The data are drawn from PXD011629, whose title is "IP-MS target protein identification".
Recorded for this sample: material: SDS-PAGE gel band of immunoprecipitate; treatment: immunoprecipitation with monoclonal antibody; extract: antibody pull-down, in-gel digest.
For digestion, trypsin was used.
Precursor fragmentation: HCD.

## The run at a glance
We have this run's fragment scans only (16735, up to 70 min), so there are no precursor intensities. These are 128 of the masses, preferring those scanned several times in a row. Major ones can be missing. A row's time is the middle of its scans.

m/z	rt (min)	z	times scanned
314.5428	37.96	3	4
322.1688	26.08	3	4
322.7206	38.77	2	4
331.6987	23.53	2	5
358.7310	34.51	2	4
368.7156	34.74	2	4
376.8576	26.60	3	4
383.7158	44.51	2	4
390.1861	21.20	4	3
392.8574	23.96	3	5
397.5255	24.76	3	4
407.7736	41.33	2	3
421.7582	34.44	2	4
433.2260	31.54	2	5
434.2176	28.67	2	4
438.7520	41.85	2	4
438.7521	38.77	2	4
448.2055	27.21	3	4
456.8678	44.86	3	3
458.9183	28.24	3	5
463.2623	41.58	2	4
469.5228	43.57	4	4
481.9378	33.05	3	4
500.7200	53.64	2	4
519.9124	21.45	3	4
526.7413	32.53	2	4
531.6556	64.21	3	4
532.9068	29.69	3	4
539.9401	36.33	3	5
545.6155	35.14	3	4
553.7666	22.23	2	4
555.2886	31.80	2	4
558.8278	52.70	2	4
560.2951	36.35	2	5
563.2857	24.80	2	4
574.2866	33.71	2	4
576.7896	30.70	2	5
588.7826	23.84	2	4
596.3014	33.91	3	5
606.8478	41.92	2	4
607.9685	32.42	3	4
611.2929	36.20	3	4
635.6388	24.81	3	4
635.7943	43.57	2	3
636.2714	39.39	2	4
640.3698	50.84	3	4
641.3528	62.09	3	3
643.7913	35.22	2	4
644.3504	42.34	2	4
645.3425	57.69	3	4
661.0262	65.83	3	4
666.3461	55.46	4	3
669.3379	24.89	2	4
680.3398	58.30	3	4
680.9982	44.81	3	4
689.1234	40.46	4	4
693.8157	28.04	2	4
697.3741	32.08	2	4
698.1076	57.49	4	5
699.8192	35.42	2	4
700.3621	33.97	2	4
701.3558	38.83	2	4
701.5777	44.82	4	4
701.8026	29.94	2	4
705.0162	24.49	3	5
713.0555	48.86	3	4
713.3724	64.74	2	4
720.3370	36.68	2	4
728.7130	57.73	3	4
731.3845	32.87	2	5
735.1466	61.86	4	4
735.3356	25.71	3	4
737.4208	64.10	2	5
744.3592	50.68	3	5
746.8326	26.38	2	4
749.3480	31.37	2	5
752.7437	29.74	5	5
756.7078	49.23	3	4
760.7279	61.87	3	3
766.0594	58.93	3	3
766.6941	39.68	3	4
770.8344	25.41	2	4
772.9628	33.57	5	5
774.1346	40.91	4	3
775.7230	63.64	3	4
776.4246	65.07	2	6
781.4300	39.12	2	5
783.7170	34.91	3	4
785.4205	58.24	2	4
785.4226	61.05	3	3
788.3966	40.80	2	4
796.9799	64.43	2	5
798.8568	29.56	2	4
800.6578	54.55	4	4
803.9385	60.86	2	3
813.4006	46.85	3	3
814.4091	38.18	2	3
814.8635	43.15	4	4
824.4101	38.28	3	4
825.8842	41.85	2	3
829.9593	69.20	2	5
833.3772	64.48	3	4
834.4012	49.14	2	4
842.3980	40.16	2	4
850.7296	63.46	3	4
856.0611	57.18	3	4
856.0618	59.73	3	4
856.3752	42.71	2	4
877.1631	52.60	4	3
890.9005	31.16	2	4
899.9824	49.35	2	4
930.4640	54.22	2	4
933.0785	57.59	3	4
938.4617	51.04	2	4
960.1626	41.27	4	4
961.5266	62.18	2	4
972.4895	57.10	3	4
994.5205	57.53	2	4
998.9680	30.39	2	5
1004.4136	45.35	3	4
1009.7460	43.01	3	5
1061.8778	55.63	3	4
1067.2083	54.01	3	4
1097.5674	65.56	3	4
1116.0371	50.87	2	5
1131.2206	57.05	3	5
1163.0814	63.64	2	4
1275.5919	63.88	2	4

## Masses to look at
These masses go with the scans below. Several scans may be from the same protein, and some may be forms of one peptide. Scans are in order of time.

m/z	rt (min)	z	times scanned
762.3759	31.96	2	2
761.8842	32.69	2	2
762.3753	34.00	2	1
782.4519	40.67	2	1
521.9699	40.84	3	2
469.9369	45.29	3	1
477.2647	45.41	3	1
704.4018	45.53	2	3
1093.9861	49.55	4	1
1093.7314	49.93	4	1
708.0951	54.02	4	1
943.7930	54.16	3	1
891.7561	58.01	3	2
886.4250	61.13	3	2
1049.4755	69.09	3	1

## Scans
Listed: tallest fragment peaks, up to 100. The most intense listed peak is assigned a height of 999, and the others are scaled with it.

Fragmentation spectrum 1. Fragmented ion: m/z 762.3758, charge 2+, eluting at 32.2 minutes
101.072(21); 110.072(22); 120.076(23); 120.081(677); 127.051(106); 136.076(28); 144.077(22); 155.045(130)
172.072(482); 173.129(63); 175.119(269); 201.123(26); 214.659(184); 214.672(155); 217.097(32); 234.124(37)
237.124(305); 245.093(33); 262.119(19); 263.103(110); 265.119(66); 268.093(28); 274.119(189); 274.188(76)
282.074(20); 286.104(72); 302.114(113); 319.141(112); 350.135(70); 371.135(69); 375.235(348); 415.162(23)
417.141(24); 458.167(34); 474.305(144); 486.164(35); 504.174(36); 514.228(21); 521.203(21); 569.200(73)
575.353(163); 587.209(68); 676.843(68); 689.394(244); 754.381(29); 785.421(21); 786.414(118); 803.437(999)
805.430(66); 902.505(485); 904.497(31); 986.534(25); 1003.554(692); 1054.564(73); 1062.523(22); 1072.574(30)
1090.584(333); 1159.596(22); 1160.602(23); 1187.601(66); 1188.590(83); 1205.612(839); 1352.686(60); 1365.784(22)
Rank 1: GNFN(+0.98)STVNNTVTVR (confidence 99%)
Source protein: Dedicator of cytokinesis protein 10 (DOCK10, Q96BY6, Homo sapiens)
Assignments: {"120.081": "Imm-F", "144.077": "a2", "155.045": "b2-NH3", "172.072": "b2", "173.129": "internal TV-CO", "175.119": "y1", "201.123": "internal TV", "234.124": "internal NF-CO", "262.119": "internal NF", "263.103": "internal FN(+0.98)", "274.188": "y2", "302.114": "b3-NH3", "319.141": "b3", "350.135": "internal FN(+0.98)S", "375.235": "y3", "417.141": "b4-NH3", "474.305": "y4", "504.174": "b5-NH3", "521.203": "b5", "575.353": "y5", "676.843": "y12²⁺", "689.394": "y6", "785.421": "y7-H2O", "786.414": "y7-NH3", "803.437": "y7", "902.505": "y8", "986.534": "y9-NH3", "1003.554": "y9", "1072.574": "y10-H2O", "1090.584": "y10", "1187.601": "y11-H2O", "1188.590": "y11-NH3", "1205.612": "y11", "1352.686": "y12"}

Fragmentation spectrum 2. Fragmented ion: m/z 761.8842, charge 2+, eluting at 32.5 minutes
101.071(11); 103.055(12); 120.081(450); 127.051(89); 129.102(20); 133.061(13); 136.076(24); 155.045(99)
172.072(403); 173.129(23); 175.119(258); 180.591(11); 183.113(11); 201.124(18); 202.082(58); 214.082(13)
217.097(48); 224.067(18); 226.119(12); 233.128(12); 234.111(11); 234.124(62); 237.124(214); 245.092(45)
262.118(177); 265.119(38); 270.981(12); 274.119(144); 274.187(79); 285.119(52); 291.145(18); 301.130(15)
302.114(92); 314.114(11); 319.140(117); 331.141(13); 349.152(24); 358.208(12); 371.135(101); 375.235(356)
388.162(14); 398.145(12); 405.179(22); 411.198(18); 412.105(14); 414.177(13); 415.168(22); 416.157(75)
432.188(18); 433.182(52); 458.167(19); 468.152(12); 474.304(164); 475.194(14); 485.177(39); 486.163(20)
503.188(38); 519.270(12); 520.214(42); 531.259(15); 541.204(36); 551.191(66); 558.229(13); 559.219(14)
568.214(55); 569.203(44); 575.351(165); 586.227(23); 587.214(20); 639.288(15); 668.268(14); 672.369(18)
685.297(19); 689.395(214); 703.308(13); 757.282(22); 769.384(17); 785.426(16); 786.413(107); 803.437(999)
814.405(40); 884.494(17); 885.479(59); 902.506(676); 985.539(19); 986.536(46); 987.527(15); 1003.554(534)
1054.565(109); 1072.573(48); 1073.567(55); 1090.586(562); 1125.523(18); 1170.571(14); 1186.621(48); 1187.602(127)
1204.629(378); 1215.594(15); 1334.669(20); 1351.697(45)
Relative to scan 1, this peptide measures about 0.98 Da lighter. Shared peaks include that scan's y3, y4, y5, y6, y7, y8, y9 and y10. Moved by the same mass: scan 1's b5 to 520.214, y11 to 1204.629, y12 to 1351.697.
Rank 1: GNFNSTVNNTVTVR (confidence 98%)
Source protein: Dedicator of cytokinesis protein 10 (DOCK10, Q96BY6, Homo sapiens)
Assignments: {"120.081": "Imm-F", "155.045": "b2-NH3", "172.072": "b2", "173.129": "internal TV-CO", "175.119": "y1", "183.113": "internal TV-H2O", "201.124": "internal TV", "202.082": "internal NS", "234.124": "internal NF-CO", "262.118": "internal NF", "274.187": "y2", "291.145": "a3", "301.130": "b3-H2O", "302.114": "b3-NH3", "319.140": "b3", "331.141": "internal FNS-H2O", "349.152": "internal FNS", "358.208": "y3-NH3", "375.235": "y3", "416.157": "b4-NH3", "433.182": "b4", "474.304": "y4", "503.188": "b5-NH3", "520.214": "b5", "575.351": "y5", "672.369": "y6-NH3", "689.395": "y6", "703.308": "b7-NH3", "785.426": "y7-H2O", "786.413": "y7-NH3", "803.437": "y7", "884.494": "y8-H2O", "885.479": "y8-NH3", "902.506": "y8", "985.539": "y9-H2O", "986.536": "y9-NH3", "1003.554": "y9", "1072.573": "y10-H2O", "1073.567": "y10-NH3", "1090.586": "y10", "1186.621": "y11-H2O", "1187.602": "y11-NH3", "1204.629": "y11", "1334.669": "y12-NH3", "1351.697": "y12"}

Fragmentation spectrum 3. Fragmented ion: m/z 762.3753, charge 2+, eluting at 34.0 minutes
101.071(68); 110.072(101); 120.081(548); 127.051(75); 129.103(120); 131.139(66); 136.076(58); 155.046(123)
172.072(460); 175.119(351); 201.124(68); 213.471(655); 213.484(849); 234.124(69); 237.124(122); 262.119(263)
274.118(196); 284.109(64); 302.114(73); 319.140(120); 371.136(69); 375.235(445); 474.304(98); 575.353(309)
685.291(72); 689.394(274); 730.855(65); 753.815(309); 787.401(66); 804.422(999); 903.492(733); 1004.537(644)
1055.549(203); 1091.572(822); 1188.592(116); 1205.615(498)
Same precursor as scan 1, but 2 min later. A modification may sit on another residue here, which would move the fragments between the two sites. Recurring here: that scan's b2, b3, y1, y3, y4, y5, y6 and y11.
Rank 1: GNFNSTVN(+0.98)NTVTVR (confidence 95%)
Source protein: Dedicator of cytokinesis protein 10 (DOCK10, Q96BY6, Homo sapiens)
Assignments: {"120.081": "Imm-F", "155.046": "b2-NH3", "172.072": "b2", "175.119": "y1", "201.124": "internal TV", "234.124": "internal NF-CO", "262.119": "internal NF", "302.114": "b3-NH3", "319.140": "b3", "375.235": "y3", "474.304": "y4", "575.353": "y5", "689.394": "y6", "787.401": "y7-NH3", "804.422": "y7", "903.492": "y8", "1004.537": "y9", "1091.572": "y10", "1188.592": "y11-NH3", "1205.615": "y11"}

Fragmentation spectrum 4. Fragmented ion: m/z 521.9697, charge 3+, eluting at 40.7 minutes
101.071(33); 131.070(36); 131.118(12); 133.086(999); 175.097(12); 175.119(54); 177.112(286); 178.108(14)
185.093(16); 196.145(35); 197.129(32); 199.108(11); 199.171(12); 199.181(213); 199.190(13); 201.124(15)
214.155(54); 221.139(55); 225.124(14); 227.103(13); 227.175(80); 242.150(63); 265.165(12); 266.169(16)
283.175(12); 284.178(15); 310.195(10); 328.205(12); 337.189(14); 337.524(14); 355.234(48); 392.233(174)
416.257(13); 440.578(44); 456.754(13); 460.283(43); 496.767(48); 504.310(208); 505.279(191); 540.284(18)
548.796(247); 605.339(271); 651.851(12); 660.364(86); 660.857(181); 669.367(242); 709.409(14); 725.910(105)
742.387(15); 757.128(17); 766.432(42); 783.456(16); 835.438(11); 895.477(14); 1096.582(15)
Rank 1: ILQISPEGPLQGRR (confidence 99%)
Source protein: Dedicator of cytokinesis protein 10 (DOCK10, Q96BY6, Homo sapiens)
Assignments: {"101.071": "Imm-Q", "175.119": "y1", "185.093": "internal SP", "199.108": "internal PE-CO", "199.181": "a2", "201.124": "internal IS", "214.155": "internal LQ-CO", "227.103": "internal PE", "227.175": "b2", "242.150": "internal LQ", "355.234": "b3", "392.233": "y7²⁺", "456.754": "y8²⁺", "496.767": "y9-NH3²⁺", "505.279": "y9²⁺", "540.284": "y10-NH3²⁺", "548.796": "y10²⁺", "605.339": "y11²⁺", "660.364": "y12-H2O²⁺", "660.857": "y12-NH3²⁺", "669.367": "y12²⁺", "709.409": "y6-NH3", "725.910": "y13²⁺", "766.432": "y7-NH3", "783.456": "y7", "895.477": "y8-NH3", "1096.582": "y10"}

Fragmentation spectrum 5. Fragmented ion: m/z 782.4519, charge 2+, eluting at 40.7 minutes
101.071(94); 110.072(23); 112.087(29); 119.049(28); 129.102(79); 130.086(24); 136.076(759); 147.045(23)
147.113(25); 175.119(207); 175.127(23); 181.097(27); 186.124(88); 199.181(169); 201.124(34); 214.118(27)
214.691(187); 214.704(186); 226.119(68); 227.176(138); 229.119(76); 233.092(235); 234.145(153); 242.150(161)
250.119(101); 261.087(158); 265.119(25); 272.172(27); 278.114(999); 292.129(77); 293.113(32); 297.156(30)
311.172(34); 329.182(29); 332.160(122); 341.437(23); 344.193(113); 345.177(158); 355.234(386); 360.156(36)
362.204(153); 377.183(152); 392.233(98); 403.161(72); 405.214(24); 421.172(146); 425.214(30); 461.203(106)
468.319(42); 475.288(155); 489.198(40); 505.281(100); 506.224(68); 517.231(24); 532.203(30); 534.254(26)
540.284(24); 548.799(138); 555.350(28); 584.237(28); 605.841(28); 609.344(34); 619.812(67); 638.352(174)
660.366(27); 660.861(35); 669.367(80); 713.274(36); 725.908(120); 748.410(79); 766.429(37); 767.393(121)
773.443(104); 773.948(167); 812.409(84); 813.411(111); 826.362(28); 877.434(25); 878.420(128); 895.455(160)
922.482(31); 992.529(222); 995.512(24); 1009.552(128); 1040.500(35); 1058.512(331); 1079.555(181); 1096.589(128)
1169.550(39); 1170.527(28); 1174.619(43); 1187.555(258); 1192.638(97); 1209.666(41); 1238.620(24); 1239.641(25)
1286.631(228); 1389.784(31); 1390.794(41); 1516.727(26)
The same neutral mass as scan 4, in a different charge state and at about the same time. Shared peaks include that scan's b3, y1, y7²⁺, y9²⁺, y10, y10²⁺, y12²⁺ and y13²⁺.
Rank 1: ILQISPEGPLQGRR (confidence 99%)
Source protein: Dedicator of cytokinesis protein 10 (DOCK10, Q96BY6, Homo sapiens)
Assignments: {"101.071": "Imm-Q", "112.087": "Imm-R-NH3", "175.119": "y1", "199.181": "a2", "227.176": "b2", "311.172": "internal QIS-H2O", "329.182": "internal QIS", "355.234": "b3", "392.233": "y7²⁺", "468.319": "b4", "505.281": "y9²⁺", "540.284": "y10-NH3²⁺", "548.799": "y10²⁺", "555.350": "b5", "660.366": "y12-H2O²⁺", "660.861": "y12-NH3²⁺", "669.367": "y12²⁺", "725.908": "y13²⁺", "766.429": "y7-NH3", "773.443": "parent-H2O²⁺", "773.948": "parent-H2O²⁺ isotope", "992.529": "y9-NH3", "1009.552": "y9", "1079.555": "y10-NH3", "1096.589": "y10", "1192.638": "y11-NH3", "1209.666": "y11", "1389.784": "b13", "1390.794": "b13 isotope"}

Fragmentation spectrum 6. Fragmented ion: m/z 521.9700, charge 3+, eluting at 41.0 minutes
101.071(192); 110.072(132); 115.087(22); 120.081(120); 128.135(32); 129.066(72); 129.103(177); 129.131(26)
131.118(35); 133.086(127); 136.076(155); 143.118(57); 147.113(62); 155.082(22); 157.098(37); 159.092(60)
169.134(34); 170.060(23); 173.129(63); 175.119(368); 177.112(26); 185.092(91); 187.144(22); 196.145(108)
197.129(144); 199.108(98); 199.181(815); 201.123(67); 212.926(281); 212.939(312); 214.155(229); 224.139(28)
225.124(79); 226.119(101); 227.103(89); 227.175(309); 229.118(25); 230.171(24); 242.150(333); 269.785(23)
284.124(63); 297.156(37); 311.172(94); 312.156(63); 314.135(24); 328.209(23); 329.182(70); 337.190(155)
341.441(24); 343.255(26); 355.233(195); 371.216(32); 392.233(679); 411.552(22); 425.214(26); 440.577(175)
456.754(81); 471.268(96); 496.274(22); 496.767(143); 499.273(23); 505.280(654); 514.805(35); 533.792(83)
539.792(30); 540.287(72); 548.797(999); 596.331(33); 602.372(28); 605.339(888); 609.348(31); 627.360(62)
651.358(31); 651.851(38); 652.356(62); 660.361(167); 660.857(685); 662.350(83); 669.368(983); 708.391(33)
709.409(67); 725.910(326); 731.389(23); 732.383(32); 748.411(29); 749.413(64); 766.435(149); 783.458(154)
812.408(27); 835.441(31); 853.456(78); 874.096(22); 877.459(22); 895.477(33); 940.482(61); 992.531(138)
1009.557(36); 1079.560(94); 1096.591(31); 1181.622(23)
Same precursor as scan 4 and at about the same time. The peaks in common include that scan's y7²⁺, y8²⁺, y9²⁺, y10, y10²⁺, y11²⁺, y12²⁺ and y13²⁺.
Rank 1: ILQISPEGPLQGRR (confidence 99%)
Source protein: Dedicator of cytokinesis protein 10 (DOCK10, Q96BY6, Homo sapiens)
Assignments: {"101.071": "Imm-Q", "155.082": "internal GP", "157.098": "internal SP-CO", "173.129": "internal IS-CO", "175.119": "y1", "185.092": "internal SP", "199.108": "internal PE-CO", "199.181": "a2", "201.123": "internal IS", "214.155": "internal LQ-CO", "227.103": "internal PE", "227.175": "b2", "242.150": "internal LQ", "284.124": "internal PEG", "311.172": "internal QIS-H2O", "314.135": "internal SPE", "329.182": "internal QIS", "355.233": "b3", "371.216": "y3-NH3", "392.233": "y7²⁺", "456.754": "y8²⁺", "496.274": "y9-H2O²⁺", "496.767": "y9-NH3²⁺", "499.273": "y4-NH3", "505.280": "y9²⁺", "539.792": "y10-H2O²⁺", "540.287": "y10-NH3²⁺", "548.797": "y10²⁺", "596.331": "y11-H2O²⁺", "605.339": "y11²⁺", "660.361": "y12-H2O²⁺", "660.857": "y12-NH3²⁺", "669.368": "y12²⁺", "709.409": "y6-NH3", "725.910": "y13²⁺", "766.435": "y7-NH3", "783.458": "y7", "895.477": "y8-NH3", "992.531": "y9-NH3", "1009.557": "y9", "1079.560": "y10-NH3", "1096.591": "y10"}

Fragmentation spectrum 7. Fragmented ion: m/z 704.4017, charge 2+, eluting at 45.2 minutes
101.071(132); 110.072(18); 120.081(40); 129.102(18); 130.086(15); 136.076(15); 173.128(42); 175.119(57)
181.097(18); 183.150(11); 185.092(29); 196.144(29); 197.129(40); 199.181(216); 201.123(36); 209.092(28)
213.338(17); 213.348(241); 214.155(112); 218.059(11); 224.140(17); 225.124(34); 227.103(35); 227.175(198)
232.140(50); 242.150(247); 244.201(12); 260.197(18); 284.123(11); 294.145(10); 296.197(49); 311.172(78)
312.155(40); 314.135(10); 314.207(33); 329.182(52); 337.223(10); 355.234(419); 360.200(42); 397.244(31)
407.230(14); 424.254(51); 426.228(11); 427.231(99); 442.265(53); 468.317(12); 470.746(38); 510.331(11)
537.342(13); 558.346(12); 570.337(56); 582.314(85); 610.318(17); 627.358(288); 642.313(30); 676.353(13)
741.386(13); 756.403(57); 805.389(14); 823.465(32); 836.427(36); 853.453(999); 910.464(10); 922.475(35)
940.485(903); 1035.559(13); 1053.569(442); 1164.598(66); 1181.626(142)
Relative to scan 4, the neutral mass is about 156.10 Da lighter. The peaks in common include that scan's b2, b3 and y1. Shifted by that mass, divided by the ion's charge: scan 4's y7 to 627.358 (y6 here), y9²⁺ to 427.231 (y8²⁺ here), y10 to 940.485 (y9 here), y10²⁺ to 470.746 (y9²⁺ here).
Rank 1: ILQISPEGPLQGR (confidence 99%)
Source protein: Dedicator of cytokinesis protein 10 (DOCK10, Q96BY6, Homo sapiens)
Assignments: {"101.071": "Imm-Q", "173.128": "internal IS-CO", "175.119": "y1", "185.092": "internal SP", "199.181": "a2", "201.123": "internal IS", "209.092": "internal PE-H2O", "214.155": "internal LQ-CO", "227.103": "internal PE", "227.175": "b2", "232.140": "y2", "242.150": "internal LQ", "284.123": "internal PEG", "311.172": "internal QIS-H2O", "314.135": "internal SPE", "329.182": "internal QIS", "337.223": "b3-H2O", "355.234": "b3", "360.200": "y3", "427.231": "y8²⁺", "442.265": "internal LQIS", "468.317": "b4", "470.746": "y9²⁺", "537.342": "b5-H2O", "570.337": "y5", "582.314": "y11-H2O²⁺", "627.358": "y6", "756.403": "y7", "836.427": "y8-NH3", "853.453": "y8", "922.475": "y9-H2O", "940.485": "y9", "1035.559": "y10-H2O", "1053.569": "y10", "1164.598": "y11-NH3", "1181.626": "y11"}

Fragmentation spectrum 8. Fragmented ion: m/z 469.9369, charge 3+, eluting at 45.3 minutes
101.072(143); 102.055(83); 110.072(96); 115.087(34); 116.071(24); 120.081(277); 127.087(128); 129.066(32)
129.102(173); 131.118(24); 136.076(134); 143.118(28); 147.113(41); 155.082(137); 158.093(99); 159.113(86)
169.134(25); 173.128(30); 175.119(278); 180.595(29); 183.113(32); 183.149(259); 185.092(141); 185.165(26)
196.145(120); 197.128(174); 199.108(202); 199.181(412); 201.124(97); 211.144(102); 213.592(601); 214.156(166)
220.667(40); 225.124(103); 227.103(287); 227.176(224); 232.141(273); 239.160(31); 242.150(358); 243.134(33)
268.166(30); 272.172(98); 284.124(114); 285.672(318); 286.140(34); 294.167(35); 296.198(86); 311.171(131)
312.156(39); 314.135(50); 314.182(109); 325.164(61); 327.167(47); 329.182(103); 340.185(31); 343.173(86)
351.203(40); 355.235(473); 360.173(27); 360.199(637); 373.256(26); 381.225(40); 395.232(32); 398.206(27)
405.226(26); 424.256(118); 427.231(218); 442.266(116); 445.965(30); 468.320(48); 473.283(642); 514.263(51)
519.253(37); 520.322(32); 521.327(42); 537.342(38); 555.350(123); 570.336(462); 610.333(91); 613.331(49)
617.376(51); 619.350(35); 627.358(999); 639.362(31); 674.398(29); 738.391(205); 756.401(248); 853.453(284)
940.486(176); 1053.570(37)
The same neutral mass as scan 7, in a different charge state and at about the same time. Recurring here: that scan's y3, y5, y6, y7, y8, y8²⁺, y9 and y10.
Rank 1: ILQISPEGPLQGR (confidence 99%)
Source protein: Dedicator of cytokinesis protein 10 (DOCK10, Q96BY6, Homo sapiens)
Assignments: {"101.072": "Imm-Q", "102.055": "Imm-E", "127.087": "internal GP-CO", "155.082": "internal GP", "158.093": "y1-NH3", "173.128": "internal IS-CO", "175.119": "y1", "183.113": "internal IS-H2O", "183.149": "internal PL-CO", "185.092": "internal SP", "199.108": "internal PE-CO", "199.181": "a2", "201.124": "internal IS", "211.144": "internal PL", "214.156": "internal LQ-CO", "227.103": "internal PE", "227.176": "b2", "232.141": "y2", "242.150": "internal LQ", "268.166": "internal GPL", "284.124": "internal PEG", "285.672": "y5²⁺", "311.171": "internal QIS-H2O", "314.135": "internal SPE", "314.182": "y6²⁺", "329.182": "internal QIS", "343.173": "y3-NH3", "355.235": "b3", "360.199": "y3", "427.231": "y8²⁺", "442.266": "internal LQIS", "468.320": "b4", "473.283": "y4", "537.342": "b5-H2O", "555.350": "b5", "570.336": "y5", "610.333": "y6-NH3", "627.358": "y6", "738.391": "y7-H2O", "756.401": "y7", "853.453": "y8", "940.486": "y9", "1053.570": "y10"}

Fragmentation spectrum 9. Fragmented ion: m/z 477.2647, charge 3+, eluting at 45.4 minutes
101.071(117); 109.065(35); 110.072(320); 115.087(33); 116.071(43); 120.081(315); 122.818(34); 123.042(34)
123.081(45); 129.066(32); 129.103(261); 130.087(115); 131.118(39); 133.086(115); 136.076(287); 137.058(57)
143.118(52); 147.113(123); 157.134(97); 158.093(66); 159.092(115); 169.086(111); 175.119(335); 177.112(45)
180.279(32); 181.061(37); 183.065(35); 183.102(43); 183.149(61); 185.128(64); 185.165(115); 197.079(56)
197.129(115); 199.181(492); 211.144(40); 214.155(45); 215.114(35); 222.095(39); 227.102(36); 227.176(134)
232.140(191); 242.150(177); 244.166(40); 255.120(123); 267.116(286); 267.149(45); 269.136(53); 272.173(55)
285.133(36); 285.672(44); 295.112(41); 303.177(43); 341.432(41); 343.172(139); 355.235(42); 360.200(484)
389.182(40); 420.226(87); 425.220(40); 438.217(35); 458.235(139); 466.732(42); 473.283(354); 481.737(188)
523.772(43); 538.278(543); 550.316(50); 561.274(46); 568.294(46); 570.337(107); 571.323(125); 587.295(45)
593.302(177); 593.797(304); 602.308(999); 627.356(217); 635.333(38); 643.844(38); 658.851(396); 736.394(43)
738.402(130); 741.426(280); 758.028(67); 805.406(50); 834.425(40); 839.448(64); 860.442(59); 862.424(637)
Against scan 8, this peptide measures about 21.98 Da heavier. The peaks in common include that scan's b3, y1, y2, y3, y4, y5, y5²⁺ and y6. Shifted by that mass, divided by the ion's charge: scan 8's y8²⁺ to 438.217.
Rank 1: ILQISPEGPLQGR plus a sodium ion in place of a proton (+21.982 Da), site not determined (confidence 90%)
Source protein: Dedicator of cytokinesis protein 10 (DOCK10, Q96BY6, Homo sapiens)
Assignments: {"101.071": "Imm-Q", "158.093": "y1-NH3", "175.119": "y1", "183.149": "internal PL-CO", "199.181": "a2", "211.144": "internal PL", "214.155": "internal LQ-CO", "215.114": "y2-NH3", "227.176": "b2", "232.140": "y2", "242.150": "internal LQ", "285.672": "y5²⁺", "343.172": "y3-NH3", "355.235": "b3", "360.200": "y3", "438.217": "y8²⁺", "473.283": "y4", "481.737": "y9²⁺", "538.278": "y10²⁺", "570.337": "y5", "593.302": "y11-H2O²⁺", "593.797": "y11-NH3²⁺", "602.308": "y11²⁺", "627.356": "y6", "658.851": "y12²⁺", "860.442": "b8"}

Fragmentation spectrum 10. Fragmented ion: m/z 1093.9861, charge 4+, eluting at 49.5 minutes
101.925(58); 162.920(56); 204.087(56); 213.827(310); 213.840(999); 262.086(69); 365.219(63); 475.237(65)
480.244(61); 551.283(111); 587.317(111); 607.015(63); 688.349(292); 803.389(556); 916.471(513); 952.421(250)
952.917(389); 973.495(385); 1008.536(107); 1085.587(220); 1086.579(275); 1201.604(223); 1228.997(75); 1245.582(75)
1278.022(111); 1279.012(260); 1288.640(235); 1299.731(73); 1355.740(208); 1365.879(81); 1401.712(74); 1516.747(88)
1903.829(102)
Rank 1: RSTELTDLGLDSLDNSVTC(+57.02)EC(+57.02)TPEETDSSENNLHADFAK via the M+2 peak (confidence 90%)
Source protein: Dedicator of cytokinesis protein 10 (DOCK10, Q96BY6, Homo sapiens)
Assignments: {"262.086": "internal TC(+57.02)", "365.219": "y3", "480.244": "y4", "551.283": "y5", "587.317": "b5", "803.389": "b7", "916.471": "b8", "952.421": "y17²⁺", "952.917": "y17²⁺ isotope", "973.495": "b9", "1086.579": "b10", "1201.604": "b11", "1245.582": "y11", "1278.022": "y22²⁺", "1288.640": "b12", "1401.712": "b13", "1516.747": "b14", "1903.829": "y17"}

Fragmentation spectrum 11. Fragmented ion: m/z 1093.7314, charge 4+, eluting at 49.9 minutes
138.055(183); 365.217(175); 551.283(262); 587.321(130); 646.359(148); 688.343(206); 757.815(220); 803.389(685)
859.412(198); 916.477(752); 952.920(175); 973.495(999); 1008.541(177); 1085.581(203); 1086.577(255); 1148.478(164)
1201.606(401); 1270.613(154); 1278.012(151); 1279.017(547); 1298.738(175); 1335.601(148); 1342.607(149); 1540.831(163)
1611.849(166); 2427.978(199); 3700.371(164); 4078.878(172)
Rank 1: RSTELTDLGLDSLDNSVTC(+57.02)EC(+57.02)TPEETDSSENN(+0.98)LHADFAK (confidence 35%); RSTELTDLGLDSLDNSVTC(+57.02)EC(+57.02)TPEETDSSEN(+0.98)NLHADFAK (confidence 35%); RSTELTDLGLDSLDNSVTC(+57.02)EC(+57.02)TPEETDSSENNLHADFAK via the M+1 peak (confidence 15%)
The extra dalton could be deamidation or an isotope peak.
Source protein: Dedicator of cytokinesis protein 10 (DOCK10, Q96BY6, Homo sapiens)
Assignments for the leading candidate: {"365.217": "y3", "551.283": "y5", "587.321": "b5", "688.343": "y6", "803.389": "b7", "859.412": "b16²⁺", "916.477": "b8", "952.920": "y17²⁺", "973.495": "b9", "1086.577": "b10", "1201.606": "b11", "1270.613": "b12-H2O"}

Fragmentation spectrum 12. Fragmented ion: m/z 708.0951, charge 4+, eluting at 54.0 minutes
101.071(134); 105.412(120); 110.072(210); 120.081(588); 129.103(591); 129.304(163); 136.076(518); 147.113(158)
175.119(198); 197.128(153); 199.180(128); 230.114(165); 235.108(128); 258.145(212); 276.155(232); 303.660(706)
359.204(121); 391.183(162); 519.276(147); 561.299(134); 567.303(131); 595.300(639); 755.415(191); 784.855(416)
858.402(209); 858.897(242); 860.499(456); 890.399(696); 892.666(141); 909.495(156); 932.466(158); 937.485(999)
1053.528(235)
Rank 1: RYFQLTQLPDNSYIM(+15.99)NFYKDEK (confidence 90%)
Source protein: Dedicator of cytokinesis protein 10 (DOCK10, Q96BY6, Homo sapiens)
Assignments: {"101.071": "Imm-Q", "120.081": "Imm-F", "129.103": "y1-H2O", "136.076": "Imm-Y", "147.113": "y1", "230.114": "internal TQ", "258.145": "y2-H2O", "276.155": "y2", "391.183": "y3", "519.276": "y4", "567.303": "a4", "595.300": "b4", "858.402": "y14-CH4SO²⁺", "858.897": "y14-CH4SO²⁺ isotope", "890.399": "y14²⁺", "909.495": "a7", "937.485": "b7"}

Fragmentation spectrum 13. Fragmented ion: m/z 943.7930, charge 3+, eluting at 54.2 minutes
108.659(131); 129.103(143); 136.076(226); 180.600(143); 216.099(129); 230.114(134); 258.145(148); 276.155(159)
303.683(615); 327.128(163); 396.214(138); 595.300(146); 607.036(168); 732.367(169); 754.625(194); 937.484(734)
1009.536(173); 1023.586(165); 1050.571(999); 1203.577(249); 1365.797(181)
The same neutral mass as scan 12, in a different charge state and at about the same time. The peaks in common include that scan's b4, b7 and y2.
Rank 1: RYFQLTQLPDNSYIM(+15.99)NFYKDEK (confidence 90%)
Source protein: Dedicator of cytokinesis protein 10 (DOCK10, Q96BY6, Homo sapiens)
Assignments: {"129.103": "y1-H2O", "136.076": "Imm-Y", "230.114": "internal TQ", "258.145": "y2-H2O", "276.155": "y2", "327.128": "internal PDN", "396.214": "b6-H2O²⁺", "595.300": "b4", "732.367": "b12²⁺", "937.484": "b7", "1050.571": "b8", "1203.577": "y9"}

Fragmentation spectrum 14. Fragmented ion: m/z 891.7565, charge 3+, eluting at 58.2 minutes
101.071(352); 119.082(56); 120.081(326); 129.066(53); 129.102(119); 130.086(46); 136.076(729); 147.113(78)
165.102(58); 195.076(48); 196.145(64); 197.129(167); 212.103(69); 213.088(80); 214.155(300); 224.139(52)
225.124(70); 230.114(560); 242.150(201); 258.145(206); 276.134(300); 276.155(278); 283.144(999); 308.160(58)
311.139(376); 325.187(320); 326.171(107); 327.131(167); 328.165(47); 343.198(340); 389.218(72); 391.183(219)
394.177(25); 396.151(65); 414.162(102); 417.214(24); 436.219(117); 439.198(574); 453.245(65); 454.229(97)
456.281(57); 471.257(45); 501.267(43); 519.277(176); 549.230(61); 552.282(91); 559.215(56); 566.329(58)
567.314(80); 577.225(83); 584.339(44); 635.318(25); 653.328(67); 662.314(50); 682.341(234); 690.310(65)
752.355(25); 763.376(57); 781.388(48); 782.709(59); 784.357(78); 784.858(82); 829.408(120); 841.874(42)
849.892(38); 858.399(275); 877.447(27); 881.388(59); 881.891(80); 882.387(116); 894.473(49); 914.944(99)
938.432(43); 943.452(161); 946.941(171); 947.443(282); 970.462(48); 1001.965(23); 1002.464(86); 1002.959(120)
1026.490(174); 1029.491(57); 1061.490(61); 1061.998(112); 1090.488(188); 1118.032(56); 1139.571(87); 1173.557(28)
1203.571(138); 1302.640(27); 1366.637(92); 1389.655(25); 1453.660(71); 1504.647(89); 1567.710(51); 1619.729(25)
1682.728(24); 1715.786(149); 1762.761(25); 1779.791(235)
Compared with scan 12, the neutral mass is about 156.10 Da lighter. Recurring here: scan 12's y1, y2, y3 and y4. Shifted by that mass: scan 12's b4 to 439.198 (b3 here), b7 to 781.388 (b6 here).
Rank 1: YFQLTQLPDNSYIM(+15.99)NFYKDEK (confidence 99%)
Source protein: Dedicator of cytokinesis protein 10 (DOCK10, Q96BY6, Homo sapiens)
Assignments: {"101.071": "Imm-Q", "120.081": "Imm-F", "129.102": "y1-H2O", "130.086": "y1-NH3", "136.076": "Imm-Y", "147.113": "y1", "212.103": "internal TQ-H2O", "213.088": "internal PD", "214.155": "internal QL-CO", "230.114": "internal TQ", "242.150": "internal QL", "258.145": "y2-H2O", "276.134": "internal FQ", "276.155": "y2", "283.144": "a2", "311.139": "b2", "325.187": "internal QLT-H2O", "326.171": "internal LPD", "327.131": "internal PDN", "343.198": "internal QLT", "389.218": "internal FQL", "391.183": "y3", "414.162": "internal PDNS", "439.198": "b3", "454.229": "internal QLPD", "456.281": "internal LTQL", "471.257": "internal QLTQ", "501.267": "y4-H2O", "519.277": "y4", "552.282": "b4", "577.225": "internal PDNSY", "635.318": "b5-H2O", "653.328": "b5", "682.341": "y5", "690.310": "internal PDNSYI", "752.355": "y12-CH4SO²⁺", "763.376": "b6-H2O", "781.388": "b6", "784.357": "y12²⁺", "784.858": "y12²⁺ isotope", "829.408": "y6", "841.874": "y13²⁺", "877.447": "b7-NH3", "881.388": "y14-H2O²⁺", "881.891": "y14-NH3²⁺", "882.387": "y14-NH3²⁺ isotope", "894.473": "b7", "914.944": "y15-CH4SO²⁺", "938.432": "y15-NH3²⁺", "943.452": "y7", "946.941": "y15²⁺", "947.443": "y15²⁺ isotope", "1001.965": "y16-H2O²⁺", "1002.464": "y16-NH3²⁺", "1002.959": "y16-NH3²⁺ isotope", "1026.490": "y8-CH4SO", "1029.491": "y17-CH4SO²⁺", "1061.490": "y17²⁺", "1061.998": "y17²⁺ isotope", "1090.488": "y8", "1118.032": "y18²⁺", "1139.571": "y9-CH4SO", "1173.557": "y19-NH3²⁺", "1203.571": "y9", "1302.640": "y10-CH4SO", "1366.637": "y10", "1453.660": "y11", "1567.710": "y12", "1682.728": "y13", "1715.786": "y14-CH4SO", "1762.761": "y14-NH3", "1779.791": "y14"}

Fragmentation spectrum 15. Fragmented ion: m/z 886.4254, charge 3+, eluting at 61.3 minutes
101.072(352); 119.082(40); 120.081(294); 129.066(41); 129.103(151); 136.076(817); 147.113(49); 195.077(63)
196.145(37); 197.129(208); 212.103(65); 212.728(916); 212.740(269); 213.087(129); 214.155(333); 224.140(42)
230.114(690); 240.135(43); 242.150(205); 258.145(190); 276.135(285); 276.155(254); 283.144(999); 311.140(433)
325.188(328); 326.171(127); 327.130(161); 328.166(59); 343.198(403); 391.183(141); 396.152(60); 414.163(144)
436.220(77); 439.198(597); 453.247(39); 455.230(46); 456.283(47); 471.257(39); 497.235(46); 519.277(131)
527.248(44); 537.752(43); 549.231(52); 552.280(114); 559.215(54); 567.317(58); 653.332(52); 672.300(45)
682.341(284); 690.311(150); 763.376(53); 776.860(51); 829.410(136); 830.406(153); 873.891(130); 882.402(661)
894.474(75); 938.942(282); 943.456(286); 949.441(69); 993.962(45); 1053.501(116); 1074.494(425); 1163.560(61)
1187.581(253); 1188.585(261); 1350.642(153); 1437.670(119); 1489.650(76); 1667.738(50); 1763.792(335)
Relative to scan 14, the neutral mass is about 15.99 Da lighter. The peaks in common include that scan's b7, y1, y2, y3, y4, y5, y6 and y7. Shifted by that mass: that scan's y8 to 1074.494, y9 to 1187.581, y10 to 1350.642, y11 to 1437.670, y14 to 1763.792.
Rank 1: YFQLTQLPDNSYIMNFYKDEK (confidence 99%)
Source protein: Dedicator of cytokinesis protein 10 (DOCK10, Q96BY6, Homo sapiens)
Assignments: {"101.072": "Imm-Q", "120.081": "Imm-F", "129.103": "y1-H2O", "136.076": "Imm-Y", "147.113": "y1", "212.103": "internal TQ-H2O", "213.087": "internal PD", "214.155": "internal QL-CO", "230.114": "internal TQ", "242.150": "internal QL", "258.145": "y2-H2O", "276.135": "internal FQ", "276.155": "y2", "283.144": "a2", "311.140": "b2", "325.188": "internal QLT-H2O", "326.171": "internal LPD", "327.130": "internal PDN", "343.198": "internal QLT", "391.183": "y3", "414.163": "internal PDNS", "439.198": "b3", "456.283": "internal LTQL", "471.257": "internal QLTQ", "519.277": "y4", "537.752": "y8²⁺", "552.280": "b4", "653.332": "b5", "682.341": "y5", "690.311": "internal PDNSYI", "763.376": "b6-H2O", "829.410": "y6", "873.891": "y14-NH3²⁺", "882.402": "y14²⁺", "894.474": "b7", "938.942": "y15²⁺", "943.456": "y7", "993.962": "y16-H2O²⁺", "1053.501": "y17²⁺", "1074.494": "y8", "1187.581": "y9", "1188.585": "y9 isotope", "1350.642": "y10", "1437.670": "y11", "1763.792": "y14"}

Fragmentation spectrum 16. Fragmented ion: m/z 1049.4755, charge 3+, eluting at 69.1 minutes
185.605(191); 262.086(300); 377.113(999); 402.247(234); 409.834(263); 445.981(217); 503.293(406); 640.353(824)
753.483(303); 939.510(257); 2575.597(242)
Rank 1: M(+15.99)NDLTYFVLAAETESDM(+15.99)DEWIHTLNR (confidence 60%)
Source protein: Dedicator of cytokinesis protein 10 (DOCK10, Q96BY6, Homo sapiens), if the peptide is right
Assignments: {"262.086": "b2", "377.113": "b3", "402.247": "y3", "503.293": "y4", "640.353": "y5", "939.510": "y7"}

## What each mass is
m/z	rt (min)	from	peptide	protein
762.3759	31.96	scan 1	GNFN(+0.98)STVNNTVTVR	DOCK10
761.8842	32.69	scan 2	GNFNSTVNNTVTVR	DOCK10
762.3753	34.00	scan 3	GNFNSTVN(+0.98)NTVTVR	DOCK10
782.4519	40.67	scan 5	ILQISPEGPLQGRR	DOCK10
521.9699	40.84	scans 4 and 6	ILQISPEGPLQGRR	DOCK10
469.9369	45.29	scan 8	ILQISPEGPLQGR	DOCK10
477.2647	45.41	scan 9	ILQISPEGPLQGR with a sodium ion in place of a proton (+21.982 Da); the site is not settled	DOCK10
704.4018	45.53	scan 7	ILQISPEGPLQGR	DOCK10
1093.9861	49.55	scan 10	RSTELTDLGLDSLDNSVTC(+57.02)EC(+57.02)TPEETDSSENNLHADFAK via the M+2 peak	DOCK10
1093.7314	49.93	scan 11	RSTELTDLGLDSLDNSVTC(+57.02)EC(+57.02)TPEETDSSENN(+0.98)LHADFAK (uncertain)	DOCK10
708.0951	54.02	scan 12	RYFQLTQLPDNSYIM(+15.99)NFYKDEK	DOCK10
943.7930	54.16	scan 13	RYFQLTQLPDNSYIM(+15.99)NFYKDEK	DOCK10
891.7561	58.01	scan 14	YFQLTQLPDNSYIM(+15.99)NFYKDEK	DOCK10
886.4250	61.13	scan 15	YFQLTQLPDNSYIMNFYKDEK	DOCK10
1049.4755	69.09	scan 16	M(+15.99)NDLTYFVLAAETESDM(+15.99)DEWIHTLNR (uncertain)	DOCK10, if the peptide is right

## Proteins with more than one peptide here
- Scans 1, 2, 3, 4, 5, 6, 7, 8, 9, 10, 11, 12, 13, 14 and 15: 6 peptides of Dedicator of cytokinesis protein 10 (DOCK10, Q96BY6, Homo sapiens). These scans cover residues 191-204, 209-230 and 288-339 of its 2186 residues. Scan 16 may belong here too.